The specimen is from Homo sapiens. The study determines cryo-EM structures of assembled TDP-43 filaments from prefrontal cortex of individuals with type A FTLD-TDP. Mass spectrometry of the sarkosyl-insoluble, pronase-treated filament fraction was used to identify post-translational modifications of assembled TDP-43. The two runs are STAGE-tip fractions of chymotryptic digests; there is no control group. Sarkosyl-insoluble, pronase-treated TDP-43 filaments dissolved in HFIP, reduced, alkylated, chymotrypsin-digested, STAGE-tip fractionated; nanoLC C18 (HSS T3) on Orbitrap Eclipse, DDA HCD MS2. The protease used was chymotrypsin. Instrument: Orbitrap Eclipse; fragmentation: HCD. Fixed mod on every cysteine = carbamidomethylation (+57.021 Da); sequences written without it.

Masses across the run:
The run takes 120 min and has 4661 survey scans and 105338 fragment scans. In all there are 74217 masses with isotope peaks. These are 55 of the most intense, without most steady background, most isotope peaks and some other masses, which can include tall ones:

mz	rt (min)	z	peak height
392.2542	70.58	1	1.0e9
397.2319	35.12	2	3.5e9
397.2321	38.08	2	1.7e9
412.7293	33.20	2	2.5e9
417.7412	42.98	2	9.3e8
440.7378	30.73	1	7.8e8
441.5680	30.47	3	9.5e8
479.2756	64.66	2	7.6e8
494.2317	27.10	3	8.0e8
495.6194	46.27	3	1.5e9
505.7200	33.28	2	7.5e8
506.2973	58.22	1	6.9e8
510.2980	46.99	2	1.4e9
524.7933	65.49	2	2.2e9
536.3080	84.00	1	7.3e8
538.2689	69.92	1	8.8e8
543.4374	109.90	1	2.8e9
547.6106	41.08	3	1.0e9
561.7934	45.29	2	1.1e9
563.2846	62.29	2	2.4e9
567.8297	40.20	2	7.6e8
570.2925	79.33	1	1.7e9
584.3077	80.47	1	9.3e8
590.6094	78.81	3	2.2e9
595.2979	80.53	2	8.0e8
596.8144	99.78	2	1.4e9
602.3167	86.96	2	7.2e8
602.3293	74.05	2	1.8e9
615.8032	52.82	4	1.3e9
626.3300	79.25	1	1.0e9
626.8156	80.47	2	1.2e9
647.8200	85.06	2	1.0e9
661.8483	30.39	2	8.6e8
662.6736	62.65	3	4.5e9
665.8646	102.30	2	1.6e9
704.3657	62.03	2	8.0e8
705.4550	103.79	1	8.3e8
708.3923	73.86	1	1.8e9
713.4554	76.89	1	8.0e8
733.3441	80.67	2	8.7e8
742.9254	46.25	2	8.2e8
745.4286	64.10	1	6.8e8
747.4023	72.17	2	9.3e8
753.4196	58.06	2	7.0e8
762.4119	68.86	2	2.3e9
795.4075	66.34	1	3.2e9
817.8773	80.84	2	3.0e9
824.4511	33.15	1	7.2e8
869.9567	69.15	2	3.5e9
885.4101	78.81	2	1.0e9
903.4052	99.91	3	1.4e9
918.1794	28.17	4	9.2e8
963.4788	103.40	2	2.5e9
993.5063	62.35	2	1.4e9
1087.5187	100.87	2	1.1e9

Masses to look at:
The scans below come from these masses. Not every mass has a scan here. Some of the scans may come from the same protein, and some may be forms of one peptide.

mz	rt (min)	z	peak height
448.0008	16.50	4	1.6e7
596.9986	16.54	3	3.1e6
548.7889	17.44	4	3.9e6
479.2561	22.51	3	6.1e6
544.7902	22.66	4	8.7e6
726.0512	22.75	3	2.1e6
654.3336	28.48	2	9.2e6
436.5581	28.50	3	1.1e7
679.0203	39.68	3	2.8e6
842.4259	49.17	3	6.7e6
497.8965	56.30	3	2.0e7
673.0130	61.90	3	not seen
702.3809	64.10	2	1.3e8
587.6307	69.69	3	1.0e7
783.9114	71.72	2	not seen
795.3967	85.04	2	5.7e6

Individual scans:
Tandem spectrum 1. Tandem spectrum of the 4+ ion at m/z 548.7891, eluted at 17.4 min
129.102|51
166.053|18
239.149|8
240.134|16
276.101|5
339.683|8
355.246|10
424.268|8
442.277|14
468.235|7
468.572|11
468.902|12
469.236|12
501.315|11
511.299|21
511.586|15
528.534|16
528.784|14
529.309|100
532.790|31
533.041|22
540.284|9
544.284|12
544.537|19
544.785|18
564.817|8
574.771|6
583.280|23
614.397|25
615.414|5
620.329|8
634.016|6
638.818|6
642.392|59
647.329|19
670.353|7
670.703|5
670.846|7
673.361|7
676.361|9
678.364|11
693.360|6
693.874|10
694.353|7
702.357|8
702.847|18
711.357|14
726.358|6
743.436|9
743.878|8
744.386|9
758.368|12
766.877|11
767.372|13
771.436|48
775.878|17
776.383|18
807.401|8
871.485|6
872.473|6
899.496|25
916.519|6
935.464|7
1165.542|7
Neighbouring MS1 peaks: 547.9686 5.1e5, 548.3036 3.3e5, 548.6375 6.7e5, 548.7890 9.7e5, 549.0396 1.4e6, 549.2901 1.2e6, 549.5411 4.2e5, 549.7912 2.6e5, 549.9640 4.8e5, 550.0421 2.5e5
Candidate: RVVSSIEQKTEGAEKKQQM[Oxidation]
Confidence: 0.99
Alternative assignments: n/a
Labelled peaks:
m/z 166.053: y1
m/z 239.149: b2-NH3
m/z 276.101: y2-H2O
m/z 339.683: y5(2+)
m/z 355.246: b3
m/z 424.268: b4-H2O
m/z 442.277: b4
m/z 468.235: y8(2+)
m/z 501.315: a5
m/z 511.299: b5-H2O
m/z 529.309: b5
m/z 532.790: precursor-CH4SO(4+)
m/z 533.041: precursor-CH4SO(4+) isotope
m/z 544.284: precursor-H2O(4+)
m/z 544.537: precursor-NH3(4+)
m/z 544.785: precursor-NH3(4+) isotope
m/z 564.817: b10(2+)
m/z 574.771: y10-NH3(2+)
m/z 583.280: y10(2+)
m/z 614.397: a6
m/z 638.818: y11-NH3(2+)
m/z 642.392: b6
m/z 647.329: y11(2+)
m/z 676.361: b18(3+)
m/z 678.364: y5
m/z 702.357: y12-H2O(2+)
m/z 702.847: y12-NH3(2+)
m/z 711.357: y12(2+)
m/z 743.436: a7
m/z 743.878: y13-CH4SO(2+)
m/z 744.386: y13-CH4SO(2+) isotope
m/z 766.877: y13-H2O(2+)
m/z 767.372: y13-NH3(2+)
m/z 771.436: b7
m/z 775.878: y13(2+)
m/z 776.383: y13(2+) isotope
m/z 807.401: y6
m/z 899.496: b8
m/z 935.464: y8
m/z 1165.542: y10

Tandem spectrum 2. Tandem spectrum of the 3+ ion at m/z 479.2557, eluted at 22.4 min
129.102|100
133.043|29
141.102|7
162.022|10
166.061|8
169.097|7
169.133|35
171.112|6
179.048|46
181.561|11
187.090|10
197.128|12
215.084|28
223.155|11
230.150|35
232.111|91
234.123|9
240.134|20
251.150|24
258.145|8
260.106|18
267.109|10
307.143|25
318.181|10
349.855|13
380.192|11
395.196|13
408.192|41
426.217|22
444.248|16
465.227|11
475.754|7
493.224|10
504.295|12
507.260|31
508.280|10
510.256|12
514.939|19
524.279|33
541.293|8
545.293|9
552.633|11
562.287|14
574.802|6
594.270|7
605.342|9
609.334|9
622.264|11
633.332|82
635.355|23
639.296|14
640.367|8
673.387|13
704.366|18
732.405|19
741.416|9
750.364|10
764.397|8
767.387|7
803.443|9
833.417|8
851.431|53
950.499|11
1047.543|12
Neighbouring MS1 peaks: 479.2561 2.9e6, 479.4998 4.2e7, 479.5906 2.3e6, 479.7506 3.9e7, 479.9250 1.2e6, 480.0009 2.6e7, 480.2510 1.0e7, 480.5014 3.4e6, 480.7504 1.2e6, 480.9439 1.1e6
Candidate: RYLAEVAAGDDKK
Confidence: 0.80
Alternative assignments: something unlisted - 0.20
Labelled peaks:
m/z 129.102: y1-H2O
m/z 504.295: b4
m/z 562.287: y5
m/z 605.342: a5
m/z 633.332: b5
m/z 704.366: y7
m/z 732.405: b6
m/z 803.443: b7

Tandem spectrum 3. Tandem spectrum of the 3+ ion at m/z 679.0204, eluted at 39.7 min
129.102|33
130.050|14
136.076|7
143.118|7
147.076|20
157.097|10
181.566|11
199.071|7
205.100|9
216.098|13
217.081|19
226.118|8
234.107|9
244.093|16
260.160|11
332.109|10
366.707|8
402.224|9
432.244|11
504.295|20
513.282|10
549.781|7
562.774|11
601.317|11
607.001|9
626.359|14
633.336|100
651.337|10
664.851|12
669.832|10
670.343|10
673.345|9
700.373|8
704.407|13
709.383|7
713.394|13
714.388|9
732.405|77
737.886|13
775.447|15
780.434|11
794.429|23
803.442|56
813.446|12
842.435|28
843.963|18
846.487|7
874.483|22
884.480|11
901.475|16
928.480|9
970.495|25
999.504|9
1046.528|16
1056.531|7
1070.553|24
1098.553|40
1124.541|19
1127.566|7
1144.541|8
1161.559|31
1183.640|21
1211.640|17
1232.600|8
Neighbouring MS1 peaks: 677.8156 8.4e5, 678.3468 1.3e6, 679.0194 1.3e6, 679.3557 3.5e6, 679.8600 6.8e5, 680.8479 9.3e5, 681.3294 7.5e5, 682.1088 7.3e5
Candidate: RYLAEVAAGDDKKGIVDQS
Confidence: 0.99
Alternative assignments: n/a
Labelled peaks:
m/z 136.076: imm. Y
m/z 216.098: y2-H2O
m/z 217.081: y2-NH3
m/z 234.107: y2
m/z 244.093: internal-DQ
m/z 332.109: y3-NH3
m/z 366.707: b6(2+)
m/z 402.224: b7(2+)
m/z 504.295: b4
m/z 633.336: b5
m/z 673.345: precursor-NH3(3+)
m/z 700.373: b13-H2O(2+)
m/z 704.407: a6
m/z 709.383: b13(2+)
m/z 714.388: b6-H2O
m/z 732.405: b6
m/z 737.886: b14(2+)
m/z 775.447: a7
m/z 794.429: b15(2+)
m/z 803.442: b7
m/z 843.963: b16(2+)
m/z 846.487: a8
m/z 874.483: b8
m/z 901.475: b17(2+)
m/z 1046.528: b10
m/z 1144.541: b11-NH3
m/z 1161.559: b11
m/z 1232.600: y12

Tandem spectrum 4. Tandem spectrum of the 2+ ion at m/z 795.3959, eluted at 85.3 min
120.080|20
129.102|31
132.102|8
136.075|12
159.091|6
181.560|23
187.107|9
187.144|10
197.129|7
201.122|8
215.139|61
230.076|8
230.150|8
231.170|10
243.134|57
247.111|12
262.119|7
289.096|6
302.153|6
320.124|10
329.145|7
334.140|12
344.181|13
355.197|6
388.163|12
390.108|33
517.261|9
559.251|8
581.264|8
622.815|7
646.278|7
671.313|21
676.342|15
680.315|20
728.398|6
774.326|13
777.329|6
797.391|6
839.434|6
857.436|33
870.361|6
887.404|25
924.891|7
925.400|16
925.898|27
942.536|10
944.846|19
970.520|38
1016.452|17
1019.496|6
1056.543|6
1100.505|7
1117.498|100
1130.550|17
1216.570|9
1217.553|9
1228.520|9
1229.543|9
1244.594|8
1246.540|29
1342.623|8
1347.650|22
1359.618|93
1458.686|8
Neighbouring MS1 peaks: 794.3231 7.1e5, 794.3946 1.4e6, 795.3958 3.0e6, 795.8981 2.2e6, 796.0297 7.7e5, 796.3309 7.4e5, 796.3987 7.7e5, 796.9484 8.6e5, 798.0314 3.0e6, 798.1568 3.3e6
Candidate: IETELRDICNDVL
Confidence: 0.99
Alternative assignments: n/a
Labelled peaks:
m/z 132.102: y1
m/z 215.139: a2
m/z 231.170: y2
m/z 243.134: b2
m/z 329.145: internal-NDV
m/z 344.181: b3
m/z 388.163: internal-ICN
m/z 390.108: internal-CND
m/z 671.313: b11-H2O(2+)
m/z 680.315: b11(2+)
m/z 857.436: b7
m/z 970.520: b8
m/z 1130.550: b9
m/z 1244.594: b10
m/z 1347.650: y11
m/z 1359.618: b11
m/z 1458.686: b12

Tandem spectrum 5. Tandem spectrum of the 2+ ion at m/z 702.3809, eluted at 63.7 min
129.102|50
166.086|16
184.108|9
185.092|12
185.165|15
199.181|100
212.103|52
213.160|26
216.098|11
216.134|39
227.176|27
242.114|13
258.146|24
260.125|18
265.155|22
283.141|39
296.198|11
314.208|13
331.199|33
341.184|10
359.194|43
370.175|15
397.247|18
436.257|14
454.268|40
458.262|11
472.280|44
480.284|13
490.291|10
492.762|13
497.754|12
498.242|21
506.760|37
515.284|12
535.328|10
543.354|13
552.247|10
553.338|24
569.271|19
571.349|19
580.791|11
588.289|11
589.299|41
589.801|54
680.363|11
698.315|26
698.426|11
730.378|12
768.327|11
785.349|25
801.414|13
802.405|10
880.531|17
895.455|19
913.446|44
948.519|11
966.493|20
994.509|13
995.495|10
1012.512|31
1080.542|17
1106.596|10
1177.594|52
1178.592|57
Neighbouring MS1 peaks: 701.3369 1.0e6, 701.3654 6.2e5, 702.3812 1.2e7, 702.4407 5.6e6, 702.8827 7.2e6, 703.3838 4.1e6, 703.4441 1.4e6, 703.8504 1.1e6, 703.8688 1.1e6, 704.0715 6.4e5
Candidate: LIPNASQAESKVF
Confidence: 0.99
Alternative assignments: n/a
Labelled peaks:
m/z 166.086: y1
m/z 199.181: a2
m/z 227.176: b2
m/z 265.155: y2
m/z 283.141: internal-PNA
m/z 370.175: internal-PNAS
m/z 480.284: y4
m/z 569.271: internal-PNASQA
m/z 580.791: y11-NH3(2+)
m/z 589.299: y11(2+)
m/z 589.801: y11(2+) isotope
m/z 680.363: y6
m/z 895.455: y8
m/z 966.493: y9
m/z 1080.542: y10
m/z 1177.594: y11
m/z 1178.592: y11 isotope

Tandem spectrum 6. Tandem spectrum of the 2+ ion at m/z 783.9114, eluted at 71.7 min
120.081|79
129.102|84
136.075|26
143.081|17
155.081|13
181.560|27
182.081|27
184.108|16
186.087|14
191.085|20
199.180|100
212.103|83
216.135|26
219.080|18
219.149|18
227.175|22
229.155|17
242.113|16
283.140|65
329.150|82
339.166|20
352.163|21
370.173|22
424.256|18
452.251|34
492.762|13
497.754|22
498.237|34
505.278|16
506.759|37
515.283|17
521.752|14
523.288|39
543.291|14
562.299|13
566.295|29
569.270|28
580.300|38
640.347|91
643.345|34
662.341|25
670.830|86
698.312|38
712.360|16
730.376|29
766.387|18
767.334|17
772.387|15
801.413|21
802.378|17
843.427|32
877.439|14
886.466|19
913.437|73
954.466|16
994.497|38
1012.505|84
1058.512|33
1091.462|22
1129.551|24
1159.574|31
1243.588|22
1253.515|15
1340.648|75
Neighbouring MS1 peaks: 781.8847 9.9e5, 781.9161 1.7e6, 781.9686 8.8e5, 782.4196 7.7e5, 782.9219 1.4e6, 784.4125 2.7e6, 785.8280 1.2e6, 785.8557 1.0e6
Against scan 5, this peptide measures about 163.06 Da heavier. Shared peaks include that scan's b2. Shifted by that mass: scan 5's y1 to 329.150 (y2 here), y4 to 643.345 (y5 here), y6 to 843.427 (y7 here), y8 to 1058.512 (y9 here), y9 to 1129.551 (y10 here).
Candidate: LIPNASQAESKVFY
Confidence: 0.99
Alternative assignments: n/a
Labelled peaks:
m/z 120.081: imm. F
m/z 136.075: imm. Y
m/z 182.081: y1
m/z 199.180: a2
m/z 227.175: b2
m/z 283.140: internal-PNA
m/z 329.150: y2
m/z 370.173: internal-PNAS
m/z 569.270: internal-PNASQA
m/z 643.345: y5
m/z 670.830: y12(2+)
m/z 772.387: y6
m/z 843.427: y7
m/z 954.466: y8-NH3
m/z 1058.512: y9
m/z 1129.551: y10
m/z 1243.588: y11
m/z 1340.648: y12

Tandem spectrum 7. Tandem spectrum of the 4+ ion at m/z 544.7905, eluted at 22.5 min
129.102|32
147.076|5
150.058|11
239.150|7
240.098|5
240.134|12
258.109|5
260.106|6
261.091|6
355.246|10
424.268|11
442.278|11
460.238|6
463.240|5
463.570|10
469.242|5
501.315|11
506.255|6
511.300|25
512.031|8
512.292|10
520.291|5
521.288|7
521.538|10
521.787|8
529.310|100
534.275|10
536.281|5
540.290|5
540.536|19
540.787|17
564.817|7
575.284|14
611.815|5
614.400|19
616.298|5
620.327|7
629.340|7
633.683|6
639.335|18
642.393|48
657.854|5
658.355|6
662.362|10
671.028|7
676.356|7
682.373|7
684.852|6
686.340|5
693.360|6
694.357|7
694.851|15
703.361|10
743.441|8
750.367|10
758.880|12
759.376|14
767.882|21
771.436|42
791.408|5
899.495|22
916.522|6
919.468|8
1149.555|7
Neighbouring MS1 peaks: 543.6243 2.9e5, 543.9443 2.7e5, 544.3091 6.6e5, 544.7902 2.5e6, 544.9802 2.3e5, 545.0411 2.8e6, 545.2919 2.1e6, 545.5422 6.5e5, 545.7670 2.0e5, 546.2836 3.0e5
Against scan 1, this peptide measures about 15.99 Da lighter. Shared peaks include that scan's b3, b4, b5, b6, b7, b8 and b10(2+). Shifted by that mass, divided by the ion's charge: scan 1's y1 to 150.058, y5 to 662.362, y6 to 791.408, y8 to 919.468, y8(2+) to 460.238.
Candidate: RVVSSIEQKTEGAEKKQQM
Confidence: 0.99
Alternative assignments: n/a
Labelled peaks:
m/z 150.058: y1
m/z 239.150: b2-NH3
m/z 240.098: internal-EQ-H2O
m/z 258.109: internal-EQ
m/z 260.106: y2-H2O
m/z 261.091: y2-NH3
m/z 355.246: b3
m/z 424.268: b4-H2O
m/z 442.278: b4
m/z 460.238: y8(2+)
m/z 469.242: y12(3+)
m/z 501.315: a5
m/z 511.300: b5-H2O
m/z 529.310: b5
m/z 534.275: y4
m/z 540.290: precursor-H2O(4+)
m/z 540.536: precursor-NH3(4+)
m/z 540.787: precursor-NH3(4+) isotope
m/z 564.817: b10(2+)
m/z 575.284: y10(2+)
m/z 614.400: a6
m/z 629.340: b11(2+)
m/z 633.683: b17(3+)
m/z 639.335: y11(2+)
m/z 642.393: b6
m/z 657.854: b12(2+)
m/z 658.355: b12(2+) isotope
m/z 662.362: y5
m/z 694.357: y12-H2O(2+)
m/z 694.851: y12-NH3(2+)
m/z 703.361: y12(2+)
m/z 743.441: a7
m/z 758.880: y13-H2O(2+)
m/z 759.376: y13-H2O(2+) isotope
m/z 767.882: y13(2+)
m/z 771.436: b7
m/z 791.408: y6
m/z 899.495: b8
m/z 919.468: y8
m/z 1149.555: y10

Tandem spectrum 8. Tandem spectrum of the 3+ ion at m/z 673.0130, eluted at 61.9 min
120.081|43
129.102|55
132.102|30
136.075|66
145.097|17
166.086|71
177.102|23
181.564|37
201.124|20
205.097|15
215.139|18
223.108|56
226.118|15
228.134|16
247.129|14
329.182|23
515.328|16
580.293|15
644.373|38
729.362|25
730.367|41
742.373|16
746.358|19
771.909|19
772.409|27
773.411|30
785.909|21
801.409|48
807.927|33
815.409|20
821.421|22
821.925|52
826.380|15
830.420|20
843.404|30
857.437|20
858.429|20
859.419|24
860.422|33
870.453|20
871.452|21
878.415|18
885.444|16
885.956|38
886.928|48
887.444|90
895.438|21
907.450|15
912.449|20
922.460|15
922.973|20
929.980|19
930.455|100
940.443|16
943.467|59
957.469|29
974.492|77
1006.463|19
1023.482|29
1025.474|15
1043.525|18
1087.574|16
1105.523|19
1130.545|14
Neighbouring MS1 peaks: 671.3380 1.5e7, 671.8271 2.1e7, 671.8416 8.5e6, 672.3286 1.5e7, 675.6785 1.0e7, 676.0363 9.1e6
Candidate: KSVTEQGAELSNEERNLL
Confidence: 0.99
Alternative assignments: n/a
Labelled peaks:
m/z 132.102: y1
m/z 515.328: y4
m/z 644.373: y5
m/z 730.367: b7
m/z 773.411: y6
m/z 801.409: b8
m/z 843.404: y15-NH3(2+)
m/z 878.415: b16-NH3(2+)
m/z 886.928: b16(2+)
m/z 887.444: y7
m/z 912.449: b9-H2O
m/z 930.455: b9
m/z 943.467: b17(2+)
m/z 957.469: y8-NH3
m/z 974.492: y8
m/z 1043.525: b10
m/z 1087.574: y9

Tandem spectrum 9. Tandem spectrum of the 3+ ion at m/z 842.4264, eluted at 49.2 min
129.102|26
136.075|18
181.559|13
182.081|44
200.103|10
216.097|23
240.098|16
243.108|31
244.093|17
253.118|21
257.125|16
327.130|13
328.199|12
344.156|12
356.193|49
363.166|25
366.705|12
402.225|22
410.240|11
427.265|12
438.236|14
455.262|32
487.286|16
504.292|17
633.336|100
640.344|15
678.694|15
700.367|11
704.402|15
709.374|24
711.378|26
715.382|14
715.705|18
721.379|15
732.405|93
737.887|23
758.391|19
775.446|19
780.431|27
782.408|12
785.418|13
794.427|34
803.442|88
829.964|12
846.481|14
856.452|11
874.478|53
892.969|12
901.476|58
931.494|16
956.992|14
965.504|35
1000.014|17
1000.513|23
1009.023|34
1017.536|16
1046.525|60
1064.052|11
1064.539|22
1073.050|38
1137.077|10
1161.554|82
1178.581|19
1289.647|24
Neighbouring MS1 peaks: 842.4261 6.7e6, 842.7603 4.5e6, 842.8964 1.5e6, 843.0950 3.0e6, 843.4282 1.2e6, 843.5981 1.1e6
Against scan 3, the neutral mass is about 490.22 Da heavier. Shared peaks include that scan's b7(2+), b8, b10, b11, b13(2+), b14(2+), b15(2+) and b17(2+).
Candidate: RYLAEVAAGDDKKGIVDQSQQAY
Confidence: 0.99
Alternative assignments: n/a
Labelled peaks:
m/z 136.075: imm. Y
m/z 182.081: y1
m/z 200.103: internal-QA
m/z 216.097: internal-QS
m/z 244.093: internal-DQ
m/z 253.118: y2
m/z 257.125: internal-QQ
m/z 344.156: internal-QSQ
m/z 363.166: y3-H2O
m/z 366.705: b6(2+)
m/z 402.225: b7(2+)
m/z 504.292: b4
m/z 633.336: b5
m/z 700.367: b13-H2O(2+)
m/z 709.374: b13(2+)
m/z 715.382: b6-NH3
m/z 732.405: b6
m/z 737.887: b14(2+)
m/z 775.446: a7
m/z 794.427: b15(2+)
m/z 803.442: b7
m/z 846.481: a8
m/z 874.478: b8
m/z 892.969: b17-NH3(2+)
m/z 901.476: b17(2+)
m/z 931.494: b9
m/z 956.992: b18-NH3(2+)
m/z 965.504: b18(2+)
m/z 1000.014: b19-H2O(2+)
m/z 1000.513: b19-NH3(2+)
m/z 1009.023: b19(2+)
m/z 1046.525: b10
m/z 1064.052: b20-H2O(2+)
m/z 1064.539: b20-NH3(2+)
m/z 1073.050: b20(2+)
m/z 1137.077: b21(2+)
m/z 1161.554: b11
m/z 1289.647: b12

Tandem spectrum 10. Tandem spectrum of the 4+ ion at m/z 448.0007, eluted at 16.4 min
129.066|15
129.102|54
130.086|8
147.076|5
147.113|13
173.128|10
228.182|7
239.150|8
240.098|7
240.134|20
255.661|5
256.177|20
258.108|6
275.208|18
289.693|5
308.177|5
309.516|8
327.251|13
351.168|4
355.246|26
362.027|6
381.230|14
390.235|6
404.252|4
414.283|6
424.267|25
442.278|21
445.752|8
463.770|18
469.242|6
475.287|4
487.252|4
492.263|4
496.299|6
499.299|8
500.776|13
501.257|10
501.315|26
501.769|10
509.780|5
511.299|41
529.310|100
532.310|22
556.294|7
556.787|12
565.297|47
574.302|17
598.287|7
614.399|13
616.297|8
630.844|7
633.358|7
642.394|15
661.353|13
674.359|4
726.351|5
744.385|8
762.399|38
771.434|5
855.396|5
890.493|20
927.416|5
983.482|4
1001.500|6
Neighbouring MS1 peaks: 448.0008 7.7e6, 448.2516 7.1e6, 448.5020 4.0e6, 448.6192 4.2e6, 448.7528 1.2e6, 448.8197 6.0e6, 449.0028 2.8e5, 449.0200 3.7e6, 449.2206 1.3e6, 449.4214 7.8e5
Against scan 7, the neutral mass is about 387.16 Da lighter. Recurring here: that scan's b3, b4, b5, b6 and b7. Moved by the same mass: scan 7's y4 to 147.113 (y1 here), y5 to 275.208 (y2 here), y6 to 404.252 (y3 here), y8 to 532.310 (y5 here), y10 to 762.399 (y7 here).
Candidate: RVVSSIEQKTEGAEKK
Confidence: 0.99
Alternative assignments: n/a
Labelled peaks:
m/z 129.066: internal-GA
m/z 129.102: y1-H2O
m/z 130.086: y1-NH3
m/z 147.113: y1
m/z 228.182: a2
m/z 239.150: b2-NH3
m/z 240.098: internal-EQ-H2O
m/z 256.177: b2
m/z 258.108: internal-EQ
m/z 275.208: y2
m/z 327.251: a3
m/z 355.246: b3
m/z 404.252: y3
m/z 414.283: a4
m/z 424.267: b4-H2O
m/z 442.278: b4
m/z 445.752: y8(2+)
m/z 475.287: y4
m/z 487.252: internal-EQKT
m/z 500.776: y9-H2O(2+)
m/z 501.315: a5
m/z 509.780: y9(2+)
m/z 511.299: b5-H2O
m/z 529.310: b5
m/z 532.310: y5
m/z 565.297: y10-H2O(2+)
m/z 574.302: y10(2+)
m/z 614.399: a6
m/z 630.844: y11(2+)
m/z 642.394: b6
m/z 661.353: y6
m/z 674.359: y12(2+)
m/z 744.385: y7-H2O
m/z 762.399: y7
m/z 771.434: b7
m/z 890.493: y8

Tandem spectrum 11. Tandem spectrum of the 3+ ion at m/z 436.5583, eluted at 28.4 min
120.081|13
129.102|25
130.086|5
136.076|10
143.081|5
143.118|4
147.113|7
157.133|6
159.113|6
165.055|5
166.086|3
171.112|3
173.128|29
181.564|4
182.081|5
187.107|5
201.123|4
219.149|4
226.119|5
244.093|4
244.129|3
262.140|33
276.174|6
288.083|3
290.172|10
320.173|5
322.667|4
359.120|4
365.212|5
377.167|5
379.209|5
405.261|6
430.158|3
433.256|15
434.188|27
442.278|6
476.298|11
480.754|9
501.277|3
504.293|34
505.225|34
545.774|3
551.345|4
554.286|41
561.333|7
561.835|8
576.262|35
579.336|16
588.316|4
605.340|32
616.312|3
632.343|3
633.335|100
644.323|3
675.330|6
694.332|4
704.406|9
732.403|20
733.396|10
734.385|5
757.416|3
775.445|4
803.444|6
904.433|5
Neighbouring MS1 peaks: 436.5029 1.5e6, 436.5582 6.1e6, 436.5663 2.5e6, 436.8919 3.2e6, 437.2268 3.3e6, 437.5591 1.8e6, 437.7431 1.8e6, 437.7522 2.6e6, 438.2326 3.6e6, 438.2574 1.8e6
Against scan 3, the neutral mass is about 727.39 Da lighter. Recurring here: scan 3's b4, b5, b6 and b7. Shifted by that mass: that scan's y12 to 505.225 (y5 here).
Candidate: RYLAEVAAGDDK
Confidence: 0.99
Alternative assignments: n/a
Labelled peaks:
m/z 129.102: y1-H2O
m/z 130.086: y1-NH3
m/z 136.076: imm. Y
m/z 143.081: internal-AA
m/z 143.118: internal-VA-CO
m/z 147.113: y1
m/z 171.112: internal-VA
m/z 244.093: internal-AGD
m/z 244.129: y2-H2O
m/z 262.140: y2
m/z 288.083: internal-GDD
m/z 320.173: b2
m/z 359.120: internal-AGDD
m/z 377.167: y3
m/z 405.261: a3
m/z 433.256: b3
m/z 434.188: y4
m/z 476.298: a4
m/z 504.293: b4
m/z 505.225: y5
m/z 576.262: y6
m/z 605.340: a5
m/z 616.312: b5-NH3
m/z 633.335: b5
m/z 675.330: y7
m/z 704.406: a6
m/z 732.403: b6
m/z 775.445: a7
m/z 803.444: b7

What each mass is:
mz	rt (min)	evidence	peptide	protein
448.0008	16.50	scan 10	RVVSSIEQKTEGAEKK	YWHAZ
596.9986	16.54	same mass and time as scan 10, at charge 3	RVVSSIEQKTEGAEKK	YWHAZ
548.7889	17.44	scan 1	RVVSSIEQKTEGAEKKQQM[Oxidation]	YWHAZ
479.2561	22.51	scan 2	RYLAEVAAGDDKK (uncertain)	YWHAZ, if the peptide is right
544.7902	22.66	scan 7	RVVSSIEQKTEGAEKKQQM	YWHAZ
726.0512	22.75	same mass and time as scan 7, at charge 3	RVVSSIEQKTEGAEKKQQM	YWHAZ
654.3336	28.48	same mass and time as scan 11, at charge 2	RYLAEVAAGDDK	YWHAZ
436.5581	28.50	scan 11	RYLAEVAAGDDK	YWHAZ
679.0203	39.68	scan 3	RYLAEVAAGDDKKGIVDQS	YWHAZ
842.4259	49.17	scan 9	RYLAEVAAGDDKKGIVDQSQQAY	YWHAZ
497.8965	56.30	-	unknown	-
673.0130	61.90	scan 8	KSVTEQGAELSNEERNLL	YWHAZ
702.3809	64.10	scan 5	LIPNASQAESKVF	YWHAZ
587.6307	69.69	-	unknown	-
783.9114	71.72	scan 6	LIPNASQAESKVFY	YWHAZ
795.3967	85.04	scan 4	IETELRDICNDVL	YWHAZ

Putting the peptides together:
- Scans 1, 3, 4, 5, 6, 7, 8, 9, 10 and 11: 9 peptides of 14-3-3 protein zeta/delta (YWHAZ, P63104). These scans cover residues 27-44, 60-78, 86-98, 105-118 and 127-149 of its 245 residues. Scan 2 may belong here too.